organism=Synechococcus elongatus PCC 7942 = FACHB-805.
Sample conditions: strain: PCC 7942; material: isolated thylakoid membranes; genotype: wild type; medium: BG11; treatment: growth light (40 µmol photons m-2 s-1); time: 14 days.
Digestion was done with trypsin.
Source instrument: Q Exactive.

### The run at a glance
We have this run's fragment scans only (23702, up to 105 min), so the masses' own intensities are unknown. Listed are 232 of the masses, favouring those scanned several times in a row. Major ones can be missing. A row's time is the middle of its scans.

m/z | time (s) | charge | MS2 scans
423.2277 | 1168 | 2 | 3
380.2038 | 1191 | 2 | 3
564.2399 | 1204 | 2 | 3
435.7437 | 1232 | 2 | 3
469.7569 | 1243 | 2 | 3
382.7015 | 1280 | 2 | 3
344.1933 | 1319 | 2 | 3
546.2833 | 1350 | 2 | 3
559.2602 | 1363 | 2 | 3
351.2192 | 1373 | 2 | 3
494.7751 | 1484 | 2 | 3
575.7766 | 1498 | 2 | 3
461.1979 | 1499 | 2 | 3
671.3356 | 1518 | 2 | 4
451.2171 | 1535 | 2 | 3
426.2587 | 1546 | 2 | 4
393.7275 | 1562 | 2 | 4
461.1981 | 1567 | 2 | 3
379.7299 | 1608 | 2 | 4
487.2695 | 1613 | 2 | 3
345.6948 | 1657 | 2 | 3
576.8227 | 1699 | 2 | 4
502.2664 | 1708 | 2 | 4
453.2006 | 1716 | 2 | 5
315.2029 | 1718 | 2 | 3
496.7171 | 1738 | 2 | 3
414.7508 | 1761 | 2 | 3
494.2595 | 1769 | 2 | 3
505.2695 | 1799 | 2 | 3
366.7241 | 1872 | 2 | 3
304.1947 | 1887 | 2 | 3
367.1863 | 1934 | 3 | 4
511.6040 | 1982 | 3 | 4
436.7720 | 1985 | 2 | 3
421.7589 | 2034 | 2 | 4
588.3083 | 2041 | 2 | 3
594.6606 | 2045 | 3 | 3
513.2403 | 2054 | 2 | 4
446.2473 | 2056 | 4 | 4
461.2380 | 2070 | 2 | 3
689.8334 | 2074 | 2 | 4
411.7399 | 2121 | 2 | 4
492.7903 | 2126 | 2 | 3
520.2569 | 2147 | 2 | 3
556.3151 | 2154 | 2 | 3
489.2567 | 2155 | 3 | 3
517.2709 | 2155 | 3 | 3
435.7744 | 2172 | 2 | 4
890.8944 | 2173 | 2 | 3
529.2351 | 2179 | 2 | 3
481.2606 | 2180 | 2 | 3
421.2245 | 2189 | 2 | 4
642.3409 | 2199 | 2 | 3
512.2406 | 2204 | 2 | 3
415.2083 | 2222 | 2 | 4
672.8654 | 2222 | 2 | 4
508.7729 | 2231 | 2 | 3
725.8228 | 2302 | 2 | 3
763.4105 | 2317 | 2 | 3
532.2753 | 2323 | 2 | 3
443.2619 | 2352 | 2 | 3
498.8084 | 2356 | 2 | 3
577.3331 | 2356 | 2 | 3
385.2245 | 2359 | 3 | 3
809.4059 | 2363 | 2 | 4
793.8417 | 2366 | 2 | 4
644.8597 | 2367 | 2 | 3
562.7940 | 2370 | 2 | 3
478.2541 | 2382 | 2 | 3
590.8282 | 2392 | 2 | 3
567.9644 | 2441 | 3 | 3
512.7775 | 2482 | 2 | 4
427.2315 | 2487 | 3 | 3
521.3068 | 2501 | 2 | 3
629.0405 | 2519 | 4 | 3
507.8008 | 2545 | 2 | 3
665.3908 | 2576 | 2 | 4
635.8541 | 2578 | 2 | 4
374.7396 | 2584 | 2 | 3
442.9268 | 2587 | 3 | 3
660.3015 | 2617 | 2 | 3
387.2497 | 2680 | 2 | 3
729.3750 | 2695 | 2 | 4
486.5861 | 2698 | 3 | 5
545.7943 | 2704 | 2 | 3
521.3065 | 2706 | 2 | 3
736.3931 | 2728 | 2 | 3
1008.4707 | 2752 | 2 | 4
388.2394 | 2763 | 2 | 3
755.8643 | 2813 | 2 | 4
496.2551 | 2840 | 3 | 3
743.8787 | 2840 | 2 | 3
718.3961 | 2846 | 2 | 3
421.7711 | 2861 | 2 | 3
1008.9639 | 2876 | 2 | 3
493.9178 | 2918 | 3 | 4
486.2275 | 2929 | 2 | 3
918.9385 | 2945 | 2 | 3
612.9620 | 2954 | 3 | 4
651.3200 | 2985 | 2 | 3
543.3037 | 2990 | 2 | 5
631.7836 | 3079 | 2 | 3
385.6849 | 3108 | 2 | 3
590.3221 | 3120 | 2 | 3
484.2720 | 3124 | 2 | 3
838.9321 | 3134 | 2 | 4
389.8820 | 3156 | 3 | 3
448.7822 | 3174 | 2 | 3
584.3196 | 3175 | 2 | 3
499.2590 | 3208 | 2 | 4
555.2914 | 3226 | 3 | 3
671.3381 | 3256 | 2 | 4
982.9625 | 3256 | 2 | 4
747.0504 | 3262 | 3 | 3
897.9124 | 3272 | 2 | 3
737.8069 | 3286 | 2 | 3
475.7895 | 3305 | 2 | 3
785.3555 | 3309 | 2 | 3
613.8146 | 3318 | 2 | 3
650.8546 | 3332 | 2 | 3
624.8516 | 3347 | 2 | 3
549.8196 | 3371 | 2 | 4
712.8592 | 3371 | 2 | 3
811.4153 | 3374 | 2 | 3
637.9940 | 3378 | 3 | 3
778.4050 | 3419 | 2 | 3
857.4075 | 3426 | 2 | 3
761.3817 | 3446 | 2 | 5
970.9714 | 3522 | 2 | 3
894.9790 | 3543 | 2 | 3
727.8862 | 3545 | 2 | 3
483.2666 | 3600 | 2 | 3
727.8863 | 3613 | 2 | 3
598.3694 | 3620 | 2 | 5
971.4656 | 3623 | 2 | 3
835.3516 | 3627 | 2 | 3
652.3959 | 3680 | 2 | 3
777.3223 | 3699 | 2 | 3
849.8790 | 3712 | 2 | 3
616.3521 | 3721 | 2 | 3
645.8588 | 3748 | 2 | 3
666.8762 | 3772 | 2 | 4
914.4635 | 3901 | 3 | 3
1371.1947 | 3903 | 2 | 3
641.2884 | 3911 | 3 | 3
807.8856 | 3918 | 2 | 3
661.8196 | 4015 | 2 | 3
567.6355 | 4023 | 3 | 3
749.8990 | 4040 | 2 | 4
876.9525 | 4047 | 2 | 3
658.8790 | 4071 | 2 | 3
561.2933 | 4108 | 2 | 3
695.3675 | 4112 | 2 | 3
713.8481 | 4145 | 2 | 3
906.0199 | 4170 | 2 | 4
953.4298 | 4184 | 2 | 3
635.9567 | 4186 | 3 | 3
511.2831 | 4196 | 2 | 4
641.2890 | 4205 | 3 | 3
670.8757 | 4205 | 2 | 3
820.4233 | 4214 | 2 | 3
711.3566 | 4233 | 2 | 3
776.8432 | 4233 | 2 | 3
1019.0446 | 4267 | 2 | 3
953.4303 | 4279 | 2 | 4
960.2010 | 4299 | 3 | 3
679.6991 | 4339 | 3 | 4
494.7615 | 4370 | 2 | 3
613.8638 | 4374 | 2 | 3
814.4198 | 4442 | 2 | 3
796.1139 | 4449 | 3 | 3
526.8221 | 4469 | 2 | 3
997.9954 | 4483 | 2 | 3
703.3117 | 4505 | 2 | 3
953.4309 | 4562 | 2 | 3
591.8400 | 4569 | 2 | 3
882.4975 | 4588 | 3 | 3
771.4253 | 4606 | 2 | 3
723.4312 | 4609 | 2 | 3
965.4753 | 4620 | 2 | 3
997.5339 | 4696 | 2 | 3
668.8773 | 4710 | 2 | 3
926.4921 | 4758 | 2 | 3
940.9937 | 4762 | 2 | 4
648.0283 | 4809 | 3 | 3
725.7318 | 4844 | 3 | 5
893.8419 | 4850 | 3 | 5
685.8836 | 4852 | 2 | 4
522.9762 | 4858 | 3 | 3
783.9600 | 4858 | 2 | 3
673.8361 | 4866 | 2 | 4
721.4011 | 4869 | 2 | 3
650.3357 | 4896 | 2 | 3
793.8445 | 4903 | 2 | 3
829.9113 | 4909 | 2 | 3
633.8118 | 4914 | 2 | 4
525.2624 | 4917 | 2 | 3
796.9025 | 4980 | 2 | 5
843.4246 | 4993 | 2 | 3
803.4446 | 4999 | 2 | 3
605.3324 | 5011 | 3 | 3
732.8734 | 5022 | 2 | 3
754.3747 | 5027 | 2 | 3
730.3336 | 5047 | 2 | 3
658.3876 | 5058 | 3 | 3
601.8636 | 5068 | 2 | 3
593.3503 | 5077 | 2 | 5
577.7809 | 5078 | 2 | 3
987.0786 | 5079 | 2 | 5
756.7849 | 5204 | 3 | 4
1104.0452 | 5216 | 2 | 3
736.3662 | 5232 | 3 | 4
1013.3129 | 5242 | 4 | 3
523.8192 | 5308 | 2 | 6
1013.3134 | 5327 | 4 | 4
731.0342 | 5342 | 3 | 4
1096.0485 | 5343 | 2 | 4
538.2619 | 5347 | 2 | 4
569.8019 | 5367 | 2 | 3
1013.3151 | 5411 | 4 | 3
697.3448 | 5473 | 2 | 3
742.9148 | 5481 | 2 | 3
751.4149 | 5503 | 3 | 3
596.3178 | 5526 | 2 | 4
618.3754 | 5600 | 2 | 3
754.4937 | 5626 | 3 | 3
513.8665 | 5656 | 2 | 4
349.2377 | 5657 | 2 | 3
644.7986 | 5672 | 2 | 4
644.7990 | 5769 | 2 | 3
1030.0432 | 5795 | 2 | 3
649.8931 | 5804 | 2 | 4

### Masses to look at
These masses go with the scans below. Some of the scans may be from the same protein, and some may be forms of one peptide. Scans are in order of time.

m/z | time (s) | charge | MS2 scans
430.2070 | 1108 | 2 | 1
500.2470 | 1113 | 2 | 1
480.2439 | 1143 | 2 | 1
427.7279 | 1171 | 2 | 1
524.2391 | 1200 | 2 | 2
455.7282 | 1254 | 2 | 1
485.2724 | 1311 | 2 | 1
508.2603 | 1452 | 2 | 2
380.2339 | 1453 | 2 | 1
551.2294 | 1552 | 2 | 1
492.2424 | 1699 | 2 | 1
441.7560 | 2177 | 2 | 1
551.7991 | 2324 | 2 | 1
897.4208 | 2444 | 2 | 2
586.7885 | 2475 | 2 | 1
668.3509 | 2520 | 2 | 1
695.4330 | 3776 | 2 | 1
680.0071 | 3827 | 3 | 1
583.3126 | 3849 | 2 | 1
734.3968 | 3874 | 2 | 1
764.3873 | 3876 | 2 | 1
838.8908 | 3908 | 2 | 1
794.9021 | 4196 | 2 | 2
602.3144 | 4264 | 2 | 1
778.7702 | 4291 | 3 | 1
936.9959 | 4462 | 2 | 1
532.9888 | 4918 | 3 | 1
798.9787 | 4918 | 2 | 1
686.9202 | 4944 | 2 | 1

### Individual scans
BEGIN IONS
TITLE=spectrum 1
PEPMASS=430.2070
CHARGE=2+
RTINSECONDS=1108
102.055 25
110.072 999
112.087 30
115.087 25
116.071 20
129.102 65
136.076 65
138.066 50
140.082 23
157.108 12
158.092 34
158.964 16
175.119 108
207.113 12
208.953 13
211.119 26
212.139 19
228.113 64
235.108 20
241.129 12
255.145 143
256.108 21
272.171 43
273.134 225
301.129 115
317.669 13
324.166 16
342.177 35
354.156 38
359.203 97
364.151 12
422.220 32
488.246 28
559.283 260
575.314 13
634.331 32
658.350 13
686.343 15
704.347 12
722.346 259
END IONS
Peptide: HYAESPR
Probability correct: 99%
Annotated peaks:
imm(E) 102.06
imm(H) 110.07
imm(R-NH3) 112.09
imm(Y) 136.08
y1-H2O 157.11
y1-NH3 158.09
y1 175.12
int. YA-CO 207.11
int. YA 235.11
y2-NH3 255.15
y2 272.17
a2 273.13
b2 301.13
y3-NH3 342.18
b3-H2O 354.16
y3 359.20
int. YAE 364.15
y4 488.25
y5 559.28
y6 722.35

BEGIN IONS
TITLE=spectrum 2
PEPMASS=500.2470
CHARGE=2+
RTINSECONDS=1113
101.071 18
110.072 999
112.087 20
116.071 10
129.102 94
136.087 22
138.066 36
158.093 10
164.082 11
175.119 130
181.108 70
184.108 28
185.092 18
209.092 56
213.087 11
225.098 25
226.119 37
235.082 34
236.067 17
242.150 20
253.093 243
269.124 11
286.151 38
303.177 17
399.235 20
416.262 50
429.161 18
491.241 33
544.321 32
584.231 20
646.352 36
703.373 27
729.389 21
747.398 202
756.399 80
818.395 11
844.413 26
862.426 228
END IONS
Peptide: HDTTELQR
Probability correct: 99%
Annotated peaks:
imm(Q) 101.07
imm(H) 110.07
imm(R-NH3) 112.09
y1-NH3 158.09
y1 175.12
a2 225.10
b2-H2O 235.08
int. LQ 242.15
b2 253.09
y2-NH3 286.15
y2 303.18
y3-NH3 399.24
y3 416.26
prec-H2O²⁺ 491.24
b5 584.23
y5 646.35
y6-H2O 729.39
y6 747.40
y7-H2O 844.41
y7 862.43

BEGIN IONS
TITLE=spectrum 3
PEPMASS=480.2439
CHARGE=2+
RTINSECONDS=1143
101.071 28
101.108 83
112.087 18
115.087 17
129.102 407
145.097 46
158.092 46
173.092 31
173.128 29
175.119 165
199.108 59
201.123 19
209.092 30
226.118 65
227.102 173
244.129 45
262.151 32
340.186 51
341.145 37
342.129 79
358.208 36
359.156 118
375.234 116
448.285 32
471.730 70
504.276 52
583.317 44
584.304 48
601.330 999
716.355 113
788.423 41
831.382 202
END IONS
Peptide: KDDPELSR
Probability correct: 99%
Annotated peaks:
a1 101.11
imm(R-NH3) 112.09
y1-NH3 158.09
int. LS-CO 173.13
y1 175.12
int. LS 201.12
b2-H2O 226.12
b2-NH3 227.10
b2 244.13
y2 262.15
int. PEL 340.19
b3-H2O 341.15
b3-NH3 342.13
y3-NH3 358.21
b3 359.16
y3 375.23
prec-NH3²⁺ 471.73
y4 504.28
y5-H2O 583.32
y5-NH3 584.30
y5 601.33
y6 716.36
y7 831.38

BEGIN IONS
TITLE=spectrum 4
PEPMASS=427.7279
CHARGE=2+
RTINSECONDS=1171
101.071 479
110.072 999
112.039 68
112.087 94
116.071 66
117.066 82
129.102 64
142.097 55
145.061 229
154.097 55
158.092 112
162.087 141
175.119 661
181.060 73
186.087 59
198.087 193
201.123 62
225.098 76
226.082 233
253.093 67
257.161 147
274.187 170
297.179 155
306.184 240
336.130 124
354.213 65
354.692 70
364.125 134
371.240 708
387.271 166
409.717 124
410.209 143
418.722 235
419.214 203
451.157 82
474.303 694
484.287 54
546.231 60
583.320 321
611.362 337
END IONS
Peptide: QDHSIVR
Probability correct: 95%
Annotated peaks:
a1 101.07
imm(H) 110.07
imm(R-NH3) 112.09
y1-NH3 158.09
y1 175.12
int. SI 201.12
int. HS 225.10
b2-H2O 226.08
int. DH 253.09
y2-NH3 257.16
y2 274.19
y5-H2O²⁺ 297.18
y5²⁺ 306.18
y6-H2O²⁺ 354.69
b3-NH3 364.13
y3 387.27
prec-H2O²⁺ 418.72
prec-NH3²⁺ 419.21
b4-NH3 451.16
y4 474.30
y5 611.36

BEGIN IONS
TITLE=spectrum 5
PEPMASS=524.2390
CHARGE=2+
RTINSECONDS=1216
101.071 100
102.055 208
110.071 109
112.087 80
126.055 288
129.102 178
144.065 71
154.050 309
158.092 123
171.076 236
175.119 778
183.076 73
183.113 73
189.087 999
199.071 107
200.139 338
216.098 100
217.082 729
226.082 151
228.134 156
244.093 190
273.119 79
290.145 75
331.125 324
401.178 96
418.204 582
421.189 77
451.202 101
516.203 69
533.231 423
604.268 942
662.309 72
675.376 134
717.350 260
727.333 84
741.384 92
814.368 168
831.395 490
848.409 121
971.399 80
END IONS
Peptide: SENLADQDR
Probability correct: 99%
Annotated peaks:
imm(Q) 101.07
imm(E) 102.06
imm(R-NH3) 112.09
y1-NH3 158.09
y1 175.12
a2 189.09
b2-H2O 199.07
int. NL-CO 200.14
int. EN-CO 216.10
b2 217.08
int. EN-H2O 226.08
int. NL 228.13
int. EN 244.09
y2-NH3 273.12
y2 290.15
b3 331.13
y3-NH3 401.18
y3 418.20
y4-NH3 516.20
y4 533.23
y5 604.27
y6 717.35
y7-NH3 814.37
y7 831.40

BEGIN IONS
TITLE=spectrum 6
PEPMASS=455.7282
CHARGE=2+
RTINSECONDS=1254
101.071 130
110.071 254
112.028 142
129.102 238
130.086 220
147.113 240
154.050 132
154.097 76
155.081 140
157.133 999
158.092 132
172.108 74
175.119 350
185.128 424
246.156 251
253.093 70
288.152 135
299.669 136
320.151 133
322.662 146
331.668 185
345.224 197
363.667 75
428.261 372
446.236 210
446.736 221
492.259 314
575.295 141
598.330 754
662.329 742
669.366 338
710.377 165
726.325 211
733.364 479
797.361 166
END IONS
Peptide: LASM[Oxidation]M[Oxidation]VAR
Probability correct: 99%
Annotated peaks:
a2 157.13
y1-NH3 158.09
y1 175.12
b2 185.13
y2 246.16
y5-CH4SO²⁺ 288.15
y5²⁺ 320.15
y6-CH4SO²⁺ 331.67
y3 345.22
y6²⁺ 363.67
y4-CH4SO 428.26
y4 492.26
y5-CH4SO 575.30
y6-CH4SO 662.33
y6 726.33
y7-CH4SO 733.36
y7 797.36

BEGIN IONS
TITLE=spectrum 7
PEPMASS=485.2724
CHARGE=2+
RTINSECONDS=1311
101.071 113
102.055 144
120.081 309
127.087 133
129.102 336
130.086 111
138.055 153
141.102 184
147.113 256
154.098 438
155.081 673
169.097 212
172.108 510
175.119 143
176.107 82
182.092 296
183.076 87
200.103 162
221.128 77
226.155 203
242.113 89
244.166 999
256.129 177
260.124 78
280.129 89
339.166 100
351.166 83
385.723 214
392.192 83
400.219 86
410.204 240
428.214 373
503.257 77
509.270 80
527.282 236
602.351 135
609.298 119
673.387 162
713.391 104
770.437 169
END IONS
Peptide: QAPASTAVPK
Probability correct: 99%
Annotated peaks:
a1 101.07
y1-H2O 129.10
y1-NH3 130.09
int. AP-CO 141.10
y1 147.11
int. AP 169.10
a2 172.11
b2-H2O 182.09
b2-NH3 183.08
b2 200.10
y2-H2O 226.16
int. AST-H2O 242.11
y2 244.17
int. PAS 256.13
int. AST 260.12
b3-NH3 280.13
b4-NH3 351.17
y8²⁺ 385.72
int. PASTA 428.21
int. PASTAV 527.28
y6 602.35
b7-H2O 609.30
y7 673.39
y8 770.44

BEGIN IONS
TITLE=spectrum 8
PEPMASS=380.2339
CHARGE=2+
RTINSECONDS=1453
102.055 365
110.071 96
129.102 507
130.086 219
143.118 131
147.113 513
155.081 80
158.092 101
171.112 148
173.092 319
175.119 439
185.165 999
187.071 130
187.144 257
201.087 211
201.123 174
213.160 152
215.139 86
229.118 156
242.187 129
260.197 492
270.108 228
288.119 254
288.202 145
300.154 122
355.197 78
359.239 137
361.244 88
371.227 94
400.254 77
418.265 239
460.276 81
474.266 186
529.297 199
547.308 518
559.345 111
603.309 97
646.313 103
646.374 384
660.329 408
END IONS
Peptide: IVEGTLK
Probability correct: 98%
Annotated peaks:
imm(E) 102.06
y1-H2O 129.10
y1-NH3 130.09
y1 147.11
a2 185.17
int. EG 187.07
int. TL-CO 187.14
y4-NH3²⁺ 201.12
b2 213.16
int. TL 215.14
int. VE 229.12
y2-H2O 242.19
y2 260.20
int. EGT-H2O 270.11
int. EGT 288.12
y3 361.24
prec-H2O²⁺ 371.23
y4-H2O 400.25
y4 418.27
y5-H2O 529.30
y5 547.31
y6 646.37

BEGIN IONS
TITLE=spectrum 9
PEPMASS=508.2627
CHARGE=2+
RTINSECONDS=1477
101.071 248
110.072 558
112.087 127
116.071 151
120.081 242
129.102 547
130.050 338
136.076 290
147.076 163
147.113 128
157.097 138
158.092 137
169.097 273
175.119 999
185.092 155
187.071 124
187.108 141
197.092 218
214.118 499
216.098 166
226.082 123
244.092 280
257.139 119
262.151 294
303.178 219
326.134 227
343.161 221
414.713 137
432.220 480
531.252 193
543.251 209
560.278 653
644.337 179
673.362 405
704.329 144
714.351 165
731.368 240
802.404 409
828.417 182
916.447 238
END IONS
Peptide: VNELQAADR
Probability correct: 99%
Annotated peaks:
imm(Q) 101.07
imm(R-NH3) 112.09
y1-NH3 158.09
y1 175.12
int. AD 187.07
b2-NH3 197.09
b2 214.12
int. NE-CO 216.10
int. NE-H2O 226.08
int. NE 244.09
b3-NH3 326.13
b3 343.16
y4 432.22
y5-NH3 543.25
y5 560.28
y6 673.36
y7 802.40
y8 916.45

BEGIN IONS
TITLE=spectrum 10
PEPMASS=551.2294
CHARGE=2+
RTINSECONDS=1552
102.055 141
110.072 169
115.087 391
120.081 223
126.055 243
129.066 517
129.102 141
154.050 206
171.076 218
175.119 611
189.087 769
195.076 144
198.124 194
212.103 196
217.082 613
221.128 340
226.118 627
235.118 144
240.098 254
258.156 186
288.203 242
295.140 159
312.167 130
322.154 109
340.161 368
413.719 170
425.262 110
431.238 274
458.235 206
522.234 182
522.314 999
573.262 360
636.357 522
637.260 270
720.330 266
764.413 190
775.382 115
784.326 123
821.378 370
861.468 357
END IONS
Peptide: SETFDAEM[Oxidation]R
Probability correct: 99%
Annotated peaks:
imm(E) 102.06
imm(F) 120.08
y1 175.12
a2 189.09
b2 217.08
y2-CH4SO 258.16
y2 322.15
y4-CH4SO 458.24
y4 522.23
y5-CH4SO 573.26
y5 637.26
y6-CH4SO 720.33
y6 784.33
y7-CH4SO 821.38

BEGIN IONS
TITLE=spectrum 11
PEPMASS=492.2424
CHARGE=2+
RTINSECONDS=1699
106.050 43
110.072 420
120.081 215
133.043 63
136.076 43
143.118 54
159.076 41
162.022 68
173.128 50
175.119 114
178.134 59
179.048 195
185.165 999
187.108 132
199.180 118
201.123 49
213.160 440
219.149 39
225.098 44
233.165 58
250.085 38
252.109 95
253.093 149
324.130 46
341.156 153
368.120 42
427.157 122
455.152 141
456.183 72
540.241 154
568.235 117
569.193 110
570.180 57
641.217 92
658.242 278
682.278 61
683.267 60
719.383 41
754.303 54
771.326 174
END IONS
Peptide: VLISDDHNA
Probability correct: 98%
Annotated peaks:
imm(H) 110.07
int. IS-CO 173.13
a2 185.17
int. IS 201.12
b2 213.16
int. DH-CO 225.10
int. HN 252.11
int. DH 253.09
y3-NH3 324.13
y3 341.16
int. DDH 368.12
int. SDDH 455.15
y4 456.18
y6-NH3 641.22
y6 658.24
y7-NH3 754.30
y7 771.33

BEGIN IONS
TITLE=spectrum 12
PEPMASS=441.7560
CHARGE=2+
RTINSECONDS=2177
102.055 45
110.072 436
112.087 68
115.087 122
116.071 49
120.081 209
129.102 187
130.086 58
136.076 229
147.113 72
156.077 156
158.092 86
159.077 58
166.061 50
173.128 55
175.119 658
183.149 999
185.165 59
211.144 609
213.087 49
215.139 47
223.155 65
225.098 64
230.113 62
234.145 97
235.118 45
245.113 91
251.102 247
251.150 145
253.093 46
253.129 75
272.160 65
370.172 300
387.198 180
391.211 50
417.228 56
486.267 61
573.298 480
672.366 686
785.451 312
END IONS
Peptide: PLVSVPDR
Probability correct: 99%
Annotated peaks:
imm(R-NH3) 112.09
y1-NH3 158.09
y1 175.12
a2 183.15
b2 211.14
int. PD 213.09
y3-NH3 370.17
y3 387.20
y4 486.27
y5 573.30
y6 672.37
y7 785.45

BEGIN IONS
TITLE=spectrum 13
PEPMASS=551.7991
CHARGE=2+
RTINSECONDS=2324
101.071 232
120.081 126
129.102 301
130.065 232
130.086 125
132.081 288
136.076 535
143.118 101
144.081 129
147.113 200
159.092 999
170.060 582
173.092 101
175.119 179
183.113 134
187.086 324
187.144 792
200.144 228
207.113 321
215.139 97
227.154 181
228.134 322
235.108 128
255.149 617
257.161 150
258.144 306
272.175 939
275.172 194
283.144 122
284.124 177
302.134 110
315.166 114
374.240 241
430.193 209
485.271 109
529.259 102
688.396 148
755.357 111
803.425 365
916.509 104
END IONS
Peptide: WIDSVQVQK
Probability correct: 99%
Annotated peaks:
imm(Q) 101.07
y1-H2O 129.10
y1-NH3 130.09
y1 147.11
imm(W) 159.09
y2-H2O 257.16
y2-NH3 258.14
a2 272.18
y2 275.17
int. DSV-H2O 284.12
int. DSV 302.13
int. SVQ 315.17
y3 374.24
int. DSVQ 430.19
y4-NH3 485.27
y6 688.40
y7 803.43
y8 916.51

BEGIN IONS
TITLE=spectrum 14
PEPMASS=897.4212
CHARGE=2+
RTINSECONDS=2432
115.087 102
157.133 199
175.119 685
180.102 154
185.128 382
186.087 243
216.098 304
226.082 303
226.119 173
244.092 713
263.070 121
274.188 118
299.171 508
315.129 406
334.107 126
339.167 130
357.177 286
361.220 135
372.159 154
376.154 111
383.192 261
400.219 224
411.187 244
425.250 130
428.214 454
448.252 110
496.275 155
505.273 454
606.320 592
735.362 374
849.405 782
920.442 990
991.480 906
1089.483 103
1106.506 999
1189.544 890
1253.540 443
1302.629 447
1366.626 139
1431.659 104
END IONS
Peptide: LANELM[Oxidation]DAANETGSSVR
Probability correct: 99%
Annotated peaks:
a2 157.13
y1 175.12
b2 185.13
int. AN 186.09
int. NE-CO 216.10
int. NE-H2O 226.08
int. NE 244.09
int. M[Oxidation]D 263.07
y2 274.19
b3 299.17
int. ANE 315.13
int. M[Oxidation]DA 334.11
int. NEL-H2O 339.17
int. NEL 357.18
y3 361.22
int. LM[Oxidation]D 376.15
a4 400.22
b4-NH3 411.19
b4 428.21
y4 448.25
y5 505.27
y6 606.32
y7 735.36
y8 849.41
y9 920.44
y10 991.48
y11-NH3 1089.48
y11 1106.51
y12-CH4SO 1189.54
y12 1253.54
y13-CH4SO 1302.63
y13 1366.63

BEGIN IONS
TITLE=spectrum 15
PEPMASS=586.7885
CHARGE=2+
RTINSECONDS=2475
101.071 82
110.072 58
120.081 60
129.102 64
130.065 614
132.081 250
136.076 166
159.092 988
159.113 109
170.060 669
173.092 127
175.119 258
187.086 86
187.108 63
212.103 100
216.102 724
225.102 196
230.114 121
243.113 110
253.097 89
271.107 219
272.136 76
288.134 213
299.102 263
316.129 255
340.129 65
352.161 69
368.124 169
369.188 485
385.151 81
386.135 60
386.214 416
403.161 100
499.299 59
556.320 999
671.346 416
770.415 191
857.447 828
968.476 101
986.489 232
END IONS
Peptide: WESVDGLPNR
Probability correct: 99%
Annotated peaks:
imm(W) 159.09
int. SV-CO 159.11
y1 175.12
int. SV 187.11
int. PN 212.10
y2-NH3 272.14
a2 288.13
b2 316.13
y3-NH3 369.19
b3-H2O 385.15
y3 386.21
b3 403.16
y4 499.30
y5 556.32
y6 671.35
y7 770.42
y8 857.45
y9-H2O 968.48
y9 986.49

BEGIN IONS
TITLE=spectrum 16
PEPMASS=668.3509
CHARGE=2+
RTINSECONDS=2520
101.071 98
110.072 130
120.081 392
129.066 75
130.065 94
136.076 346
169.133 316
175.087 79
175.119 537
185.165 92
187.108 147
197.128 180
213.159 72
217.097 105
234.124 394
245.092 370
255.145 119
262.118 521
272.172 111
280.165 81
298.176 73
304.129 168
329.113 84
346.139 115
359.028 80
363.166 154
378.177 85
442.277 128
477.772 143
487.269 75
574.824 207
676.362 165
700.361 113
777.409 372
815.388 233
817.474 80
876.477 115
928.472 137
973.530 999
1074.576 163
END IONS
Peptide: NFTPVTTSVVDR
Probability correct: 99%
Annotated peaks:
imm(F) 120.08
int. PV-CO 169.13
y1 175.12
int. SV 187.11
int. PV 197.13
a2 234.12
b2-NH3 245.09
b2 262.12
int. TPV-H2O 280.17
int. TPV 298.18
b3-NH3 346.14
b3 363.17
y9²⁺ 487.27
y6 676.36
y7 777.41
y8 876.48
y9 973.53
y10 1074.58
Likely also present: GAGGYIDEEGLPR (2+, m/z 667.32): b2 129.07, y2 272.17, y4 442.28, y6 700.36, y7 815.39, y8 928.47

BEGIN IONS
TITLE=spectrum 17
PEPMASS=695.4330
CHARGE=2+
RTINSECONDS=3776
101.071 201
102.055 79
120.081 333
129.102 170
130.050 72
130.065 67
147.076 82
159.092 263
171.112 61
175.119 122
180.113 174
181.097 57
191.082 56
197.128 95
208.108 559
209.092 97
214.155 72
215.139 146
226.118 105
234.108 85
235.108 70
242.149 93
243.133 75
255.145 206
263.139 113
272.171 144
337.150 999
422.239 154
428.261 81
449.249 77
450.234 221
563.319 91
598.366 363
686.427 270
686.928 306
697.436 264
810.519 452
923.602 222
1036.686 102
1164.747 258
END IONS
Peptide: QPQLILVGLGVPR
Probability correct: 99%
Annotated peaks:
a1 101.07
int. GL 171.11
y1 175.12
int. VP 197.13
b2-H2O 208.11
b2-NH3 209.09
int. QL-CO 214.16
b2 226.12
int. QL 242.15
y2-NH3 255.15
y2 272.17
b3-NH3 337.15
y4 428.26
b4-H2O 449.25
b4-NH3 450.23
b5-NH3 563.32
y6 598.37
prec-H2O²⁺ 686.43
prec-H2O²⁺ 13C 686.93
y7 697.44
y8 810.52
y9 923.60
y10 1036.69
y11 1164.75

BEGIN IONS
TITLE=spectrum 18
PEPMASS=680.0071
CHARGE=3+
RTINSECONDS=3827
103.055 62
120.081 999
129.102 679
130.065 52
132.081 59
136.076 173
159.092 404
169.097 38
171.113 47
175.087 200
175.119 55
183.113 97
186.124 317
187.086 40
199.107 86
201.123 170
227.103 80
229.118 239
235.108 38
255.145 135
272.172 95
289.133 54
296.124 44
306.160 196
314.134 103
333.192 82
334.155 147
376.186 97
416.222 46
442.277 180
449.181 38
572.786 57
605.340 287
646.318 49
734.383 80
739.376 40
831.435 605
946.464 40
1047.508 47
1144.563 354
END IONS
Peptide: LDFWFGKPTDPEYGLPR
Probability correct: 99%
Annotated peaks:
imm(F) 120.08
imm(Y) 136.08
imm(W) 159.09
int. GL 171.11
y1 175.12
int. GK 186.12
int. PT 199.11
a2 201.12
int. PE 227.10
b2 229.12
y2-NH3 255.15
y2 272.17
int. PTD-H2O 296.12
int. FW-CO 306.16
int. PTD 314.13
int. FGK 333.19
int. FW 334.16
b3 376.19
y7²⁺ 416.22
y4 442.28
int. DFW 449.18
y10²⁺ 572.79
y5 605.34
y6 734.38
y7 831.44
y8 946.46
y9 1047.51
y10 1144.56

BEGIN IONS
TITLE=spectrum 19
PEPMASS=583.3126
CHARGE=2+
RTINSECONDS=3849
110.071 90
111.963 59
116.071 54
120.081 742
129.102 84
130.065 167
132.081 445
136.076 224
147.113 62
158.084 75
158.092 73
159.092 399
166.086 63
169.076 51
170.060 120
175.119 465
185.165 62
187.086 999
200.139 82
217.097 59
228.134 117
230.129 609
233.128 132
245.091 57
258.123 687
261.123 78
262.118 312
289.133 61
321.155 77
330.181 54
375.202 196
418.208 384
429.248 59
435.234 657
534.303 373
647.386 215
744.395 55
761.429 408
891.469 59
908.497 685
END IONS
Peptide: AWFNLVPYR
Probability correct: 99%
Annotated peaks:
imm(F) 120.08
imm(Y) 136.08
y1-NH3 158.09
imm(W) 159.09
y1 175.12
int. NL-CO 200.14
int. NL 228.13
a2 230.13
int. PY-CO 233.13
b2 258.12
int. PY 261.12
int. FN 262.12
y2-NH3 321.16
int. FNL 375.20
y3-NH3 418.21
y3 435.23
y4 534.30
y5 647.39
y6 761.43
y7-NH3 891.47
y7 908.50

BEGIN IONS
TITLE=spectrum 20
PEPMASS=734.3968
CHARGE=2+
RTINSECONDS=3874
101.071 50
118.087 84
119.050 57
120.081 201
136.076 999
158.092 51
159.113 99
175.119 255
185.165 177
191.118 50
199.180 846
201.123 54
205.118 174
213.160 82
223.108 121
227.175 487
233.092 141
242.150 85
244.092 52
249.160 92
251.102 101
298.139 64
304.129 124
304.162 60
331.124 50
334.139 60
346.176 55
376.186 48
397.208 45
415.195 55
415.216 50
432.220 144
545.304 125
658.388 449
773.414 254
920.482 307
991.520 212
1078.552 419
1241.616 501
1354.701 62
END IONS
Peptide: ILYSAFDLIQER
Probability correct: 99%
Annotated peaks:
imm(Q) 101.07
imm(F) 120.08
imm(Y) 136.08
y1-NH3 158.09
y1 175.12
a2 199.18
int. YS-CO 223.11
b2 227.18
int. YS-H2O 233.09
int. IQ 242.15
int. YS 251.10
y2 304.16
int. AFD 334.14
int. FDL 376.19
y3-NH3 415.20
y3 432.22
y4 545.30
y5 658.39
y6 773.41
y7 920.48
y8 991.52
y9 1078.55
y10 1241.62
y11 1354.70

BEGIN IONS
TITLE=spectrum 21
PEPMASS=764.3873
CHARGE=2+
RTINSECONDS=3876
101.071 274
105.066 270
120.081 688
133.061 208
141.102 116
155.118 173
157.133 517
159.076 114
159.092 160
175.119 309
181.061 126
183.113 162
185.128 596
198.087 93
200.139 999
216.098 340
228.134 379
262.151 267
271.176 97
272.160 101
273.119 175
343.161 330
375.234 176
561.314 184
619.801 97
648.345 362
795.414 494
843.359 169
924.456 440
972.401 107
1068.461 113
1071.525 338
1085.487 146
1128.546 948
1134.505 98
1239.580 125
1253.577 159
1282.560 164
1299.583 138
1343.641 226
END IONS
Peptide: LASQGFEFSWLSR
Probability correct: 99%
Annotated peaks:
imm(Q) 101.07
imm(F) 120.08
a2 157.13
int. AS 159.08
imm(W) 159.09
y1 175.12
b2 185.13
int. SQ-H2O 198.09
int. SQ 216.10
y2 262.15
b3 272.16
int. SQG 273.12
y3 375.23
y4 561.31
y10-H2O²⁺ 619.80
y5 648.35
y6 795.41
y7 924.46
y8 1071.53
y9 1128.55
y10-NH3 1239.58
y11 1343.64

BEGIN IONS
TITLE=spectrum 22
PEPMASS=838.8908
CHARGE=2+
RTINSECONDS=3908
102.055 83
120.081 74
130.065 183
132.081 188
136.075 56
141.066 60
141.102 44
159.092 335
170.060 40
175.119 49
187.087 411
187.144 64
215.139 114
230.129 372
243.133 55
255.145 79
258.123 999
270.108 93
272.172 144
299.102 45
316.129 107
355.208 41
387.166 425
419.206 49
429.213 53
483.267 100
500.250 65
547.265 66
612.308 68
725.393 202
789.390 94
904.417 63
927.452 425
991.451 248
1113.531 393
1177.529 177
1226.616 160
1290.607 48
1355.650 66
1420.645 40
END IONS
Peptide: AWELWSDLEQM[Oxidation]PR
Probability correct: 99%
Annotated peaks:
imm(E) 102.06
imm(W) 159.09
y1 175.12
int. EL-CO 215.14
a2 230.13
int. EL 243.13
y2-NH3 255.15
b2 258.12
y2 272.17
int. WE 316.13
y3-CH4SO 355.21
b3 387.17
y3 419.21
int. WEL 429.21
y4-CH4SO 483.27
b4 500.25
y4 547.27
y5-CH4SO 612.31
y6-CH4SO 725.39
y6 789.39
y7 904.42
y8-CH4SO 927.45
y8 991.45
y9-CH4SO 1113.53
y9 1177.53
y10-CH4SO 1226.62
y10 1290.61
y11-CH4SO 1355.65

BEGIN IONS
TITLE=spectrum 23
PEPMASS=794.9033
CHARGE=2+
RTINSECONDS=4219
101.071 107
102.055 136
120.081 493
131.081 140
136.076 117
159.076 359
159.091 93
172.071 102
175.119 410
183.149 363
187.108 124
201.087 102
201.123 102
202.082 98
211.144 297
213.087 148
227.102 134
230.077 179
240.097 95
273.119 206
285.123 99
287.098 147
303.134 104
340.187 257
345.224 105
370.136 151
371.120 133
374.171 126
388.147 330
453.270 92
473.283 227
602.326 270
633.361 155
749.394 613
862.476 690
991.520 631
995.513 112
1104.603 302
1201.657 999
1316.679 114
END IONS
Peptide: TGNDPLELFEQAVR
Probability correct: 99%
Annotated peaks:
imm(Q) 101.07
imm(E) 102.06
imm(F) 120.08
a2 131.08
b2 159.08
int. GN 172.07
y1 175.12
int. PL-CO 183.15
int. ND-CO 202.08
int. PL 211.14
int. DP 213.09
int. ND 230.08
b3 273.12
int. GND 287.10
int. PLE 340.19
y3 345.22
b4-H2O 370.14
b4-NH3 371.12
b4 388.15
int. PLEL 453.27
y4 473.28
y5 602.33
y6 749.39
y7 862.48
y8 991.52
y9 1104.60
y10 1201.66
y11 1316.68

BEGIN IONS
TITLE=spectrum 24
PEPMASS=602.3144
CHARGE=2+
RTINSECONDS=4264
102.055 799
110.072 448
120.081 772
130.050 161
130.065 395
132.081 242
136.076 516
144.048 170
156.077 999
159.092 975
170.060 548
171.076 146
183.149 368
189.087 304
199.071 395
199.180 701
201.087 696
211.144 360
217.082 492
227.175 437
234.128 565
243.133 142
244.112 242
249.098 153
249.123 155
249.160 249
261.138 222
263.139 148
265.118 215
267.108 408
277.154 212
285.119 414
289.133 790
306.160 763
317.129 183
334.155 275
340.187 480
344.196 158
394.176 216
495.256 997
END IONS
Peptide: WFVYLPLEH
Probability correct: 98%
Annotated peaks:
imm(E) 102.06
imm(H) 110.07
imm(F) 120.08
imm(Y) 136.08
y1 156.08
imm(W) 159.09
y2-H2O 267.11
y2 285.12
a2 306.16
b2 334.16
int. PLE 340.19
y4 495.26

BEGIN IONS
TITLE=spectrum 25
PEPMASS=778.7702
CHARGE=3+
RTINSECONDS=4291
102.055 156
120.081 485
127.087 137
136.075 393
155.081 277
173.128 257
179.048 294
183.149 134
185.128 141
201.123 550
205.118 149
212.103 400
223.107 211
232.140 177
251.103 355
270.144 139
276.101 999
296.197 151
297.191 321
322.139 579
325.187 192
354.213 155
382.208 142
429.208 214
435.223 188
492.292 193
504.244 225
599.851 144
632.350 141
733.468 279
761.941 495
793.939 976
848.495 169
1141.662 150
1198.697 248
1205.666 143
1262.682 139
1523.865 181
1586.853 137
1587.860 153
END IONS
Peptide: LSISYAIPGGLGPLM[Oxidation]DKLFLGR
Probability correct: 90%
Annotated peaks:
imm(F) 120.08
imm(Y) 136.08
a2 173.13
b2 201.12
int. PGG 212.10
y2 232.14
b3-H2O 296.20
int. SYA 322.14
int. IPGG 325.19
int. PGGLG 382.21
int. ISYA 435.22
y4 492.29
int. LM[Oxidation]DK 504.24
y6 733.47
y15-CH4SO²⁺ 761.94
y15²⁺ 793.94
y7 848.50
y10-CH4SO 1141.66
y11-CH4SO 1198.70
y10 1205.67
y11 1262.68
y15 1586.85
y15 13C 1587.86

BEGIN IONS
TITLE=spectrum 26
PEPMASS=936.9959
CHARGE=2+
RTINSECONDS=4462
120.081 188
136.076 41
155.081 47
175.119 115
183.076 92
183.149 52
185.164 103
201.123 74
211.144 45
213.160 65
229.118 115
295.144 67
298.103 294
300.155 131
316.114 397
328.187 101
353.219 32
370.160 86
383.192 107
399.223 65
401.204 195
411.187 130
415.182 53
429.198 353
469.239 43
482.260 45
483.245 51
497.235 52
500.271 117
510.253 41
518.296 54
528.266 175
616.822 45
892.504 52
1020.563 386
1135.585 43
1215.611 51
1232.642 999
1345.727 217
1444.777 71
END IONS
Peptide: EADLVIPDGAGVVWYLR
Probability correct: 99%
Annotated peaks:
imm(Y) 136.08
y1 175.12
b2-H2O 183.08
int. IP-CO 183.15
int. LV-CO 185.16
int. DL-CO 201.12
int. IP 211.14
int. LV 213.16
int. DL 229.12
b3-H2O 298.10
int. ADL 300.16
b3 316.11
int. DLV 328.19
int. IPDG 383.19
int. ADLV 399.22
a4 401.20
b4-H2O 411.19
b4 429.20
int. PDGAGV 497.24
a5 500.27
b5-H2O 510.25
b5 528.27
y11²⁺ 616.82
y7 892.50
y9 1020.56
y10 1135.59
y11-NH3 1215.61
y11 1232.64
y12 1345.73

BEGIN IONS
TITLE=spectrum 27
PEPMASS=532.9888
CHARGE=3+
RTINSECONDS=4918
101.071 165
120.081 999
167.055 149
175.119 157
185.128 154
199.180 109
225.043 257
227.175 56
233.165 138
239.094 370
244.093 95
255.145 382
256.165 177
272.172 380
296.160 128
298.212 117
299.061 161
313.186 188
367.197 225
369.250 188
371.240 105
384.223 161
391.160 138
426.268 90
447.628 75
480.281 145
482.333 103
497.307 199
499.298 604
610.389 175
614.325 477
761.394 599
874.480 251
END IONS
Peptide: QALALLLLFDQVPR
Probability correct: 99%
Annotated peaks:
a1 101.07
imm(F) 120.08
y1 175.12
int. AL 185.13
int. LL-CO 199.18
int. LL 227.18
int. DQ 244.09
y2-NH3 255.15
int. ALA 256.17
y2 272.17
b3-NH3 296.16
int. LAL 298.21
b3 313.19
b4-NH3 367.20
int. ALAL 369.25
y3 371.24
b4 384.22
int. FDQ 391.16
b5-NH3 480.28
b5 497.31
y4 499.30
b6 610.39
y5 614.33
y6 761.39
y7 874.48

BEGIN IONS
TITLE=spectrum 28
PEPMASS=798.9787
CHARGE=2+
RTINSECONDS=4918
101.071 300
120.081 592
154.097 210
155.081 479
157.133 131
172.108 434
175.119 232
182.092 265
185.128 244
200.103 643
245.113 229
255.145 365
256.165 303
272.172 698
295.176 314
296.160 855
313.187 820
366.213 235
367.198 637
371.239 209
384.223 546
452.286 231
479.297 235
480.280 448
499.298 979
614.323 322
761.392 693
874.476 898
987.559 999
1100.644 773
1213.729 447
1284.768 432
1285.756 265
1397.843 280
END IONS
The same neutral mass as scan 27, in a different charge state and at about the same time. Shared peaks include that scan's b4, y1, y2, y3, y4, y5, y6 and y7.
Peptide: QALALLLLFDQVPR
Probability correct: 99%
Annotated peaks:
a1 101.07
imm(F) 120.08
int. AL-CO 157.13
a2 172.11
y1 175.12
b2-H2O 182.09
int. AL 185.13
b2 200.10
y2-NH3 255.15
int. ALA 256.17
y2 272.17
b3-H2O 295.18
b3-NH3 296.16
b3 313.19
b4-H2O 366.21
b4-NH3 367.20
y3 371.24
b4 384.22
b5-H2O 479.30
b5-NH3 480.28
y4 499.30
y5 614.32
y6 761.39
y7 874.48
y8 987.56
y9 1100.64
y10 1213.73
y11 1284.77
y12 1397.84

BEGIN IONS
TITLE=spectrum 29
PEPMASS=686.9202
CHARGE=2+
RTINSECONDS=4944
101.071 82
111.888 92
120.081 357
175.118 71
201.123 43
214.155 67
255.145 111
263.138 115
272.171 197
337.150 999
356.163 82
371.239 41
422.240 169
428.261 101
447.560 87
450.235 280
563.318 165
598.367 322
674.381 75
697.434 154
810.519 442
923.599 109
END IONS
Relative to scan 17, this peptide measures about 17.03 Da lighter. Recurring here: scan 17's y1, y2, y4, y6, y7, y8 and y9.
Peptide: [Gln->pyro-Glu]-QPQLILVGLGVPR
Probability correct: 99%
Annotated peaks:
imm(Q) 101.07
y1 175.12
y2-NH3 255.15
y2 272.17
b3 337.15
y3 371.24
a4 422.24
y4 428.26
b4 450.24
b5 563.32
y6 598.37
y7 697.43
y8 810.52
y9 923.60

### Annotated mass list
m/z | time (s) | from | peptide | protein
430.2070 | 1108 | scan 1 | HYAESPR | Coenzyme Q-binding protein COQ10 START domain-containing protein (Q31N28)
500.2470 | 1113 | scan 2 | HDTTELQR | chlB
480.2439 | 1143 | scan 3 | KDDPELSR | Coenzyme Q-binding protein COQ10 START domain-containing protein (Q31N28)
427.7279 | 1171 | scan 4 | QDHSIVR | Coenzyme Q-binding protein COQ10 START domain-containing protein (Q31N28)
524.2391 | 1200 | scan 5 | SENLADQDR | DUF924 domain-containing protein (Q31R25)
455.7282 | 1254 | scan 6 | LASM[Oxidation]M[Oxidation]VAR | rpsG
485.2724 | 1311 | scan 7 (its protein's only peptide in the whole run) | QAPASTAVPK | Ycf49-like protein (Q31N11) (rests on one peptide)
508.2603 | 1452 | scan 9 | VNELQAADR | chlB
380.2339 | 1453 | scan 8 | IVEGTLK | Coenzyme Q-binding protein COQ10 START domain-containing protein (Q31N28)
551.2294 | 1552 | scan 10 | SETFDAEM[Oxidation]R | DUF924 domain-containing protein (Q31R25)
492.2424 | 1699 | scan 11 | VLISDDHNA | chlB
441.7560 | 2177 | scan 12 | PLVSVPDR | N-acetylmannosaminyltransferase (Q31MN8)
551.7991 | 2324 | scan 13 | WIDSVQVQK | Coenzyme Q-binding protein COQ10 START domain-containing protein (Q31N28)
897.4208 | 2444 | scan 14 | LANELM[Oxidation]DAANETGSSVR | rpsG
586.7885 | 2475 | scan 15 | WESVDGLPNR | Coenzyme Q-binding protein COQ10 START domain-containing protein (Q31N28)
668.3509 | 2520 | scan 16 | NFTPVTTSVVDR | chlB
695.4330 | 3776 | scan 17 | QPQLILVGLGVPR | N-acetylmannosaminyltransferase (Q31MN8)
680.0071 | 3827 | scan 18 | LDFWFGKPTDPEYGLPR | DUF924 domain-containing protein (Q31R25)
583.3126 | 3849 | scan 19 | AWFNLVPYR | chlB
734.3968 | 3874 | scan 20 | ILYSAFDLIQER | rpsG
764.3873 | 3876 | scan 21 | LASQGFEFSWLSR | Coenzyme Q-binding protein COQ10 START domain-containing protein (Q31N28)
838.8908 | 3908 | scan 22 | AWELWSDLEQM[Oxidation]PR | Coenzyme Q-binding protein COQ10 START domain-containing protein (Q31N28)
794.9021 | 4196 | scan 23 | TGNDPLELFEQAVR | rpsG
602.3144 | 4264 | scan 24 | WFVYLPLEH | DUF924 domain-containing protein (Q31R25)
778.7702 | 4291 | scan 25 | LSISYAIPGGLGPLM[Oxidation]DKLFLGR | Coenzyme Q-binding protein COQ10 START domain-containing protein (Q31N28)
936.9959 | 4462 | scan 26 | EADLVIPDGAGVVWYLR | N-acetylmannosaminyltransferase (Q31MN8)
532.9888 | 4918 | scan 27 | QALALLLLFDQVPR | DUF924 domain-containing protein (Q31R25)
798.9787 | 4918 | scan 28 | QALALLLLFDQVPR | DUF924 domain-containing protein (Q31R25)
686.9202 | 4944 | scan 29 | [Gln->pyro-Glu]-QPQLILVGLGVPR | N-acetylmannosaminyltransferase (Q31MN8)

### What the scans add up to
- Scans 1, 3, 4, 8, 13, 15, 21, 22 and 25: 9 peptides of Coenzyme Q-binding protein COQ10 START domain-containing protein (Synpcc7942_1511, Q31N28). These scans cover residues 20-32, 36-51, 54-66, 78-87, 96-131 and 139-145 of its 145 residues.
- Scans 2, 9, 11, 16 and 19: 5 peptides of Light-independent protochlorophyllide reductase subunit B (chlB, Q8GJN0). These scans cover residues 51-62, 129-137, 180-187, 215-223 and 352-360 of its 508 residues.
- Scans 5, 10, 18, 24, 27 and 28: 5 peptides of DUF924 domain-containing protein (Synpcc7942_0462, Q31R25). These scans cover residues 11-27, 34-42, 67-80 and 118-135 of its 195 residues.
- Scans 6, 14, 20 and 23: 4 peptides of Small ribosomal subunit protein uS7 (rpsG, Q31PV3). These scans cover residues 22-29, 42-67 and 120-136 of its 156 residues.
- Scans 12, 17, 26 and 29: 3 peptides of N-acetylmannosaminyltransferase (Synpcc7942_1651, Q31MN8). These scans cover residues 2-9, 64-80 and 159-171 of its 245 residues.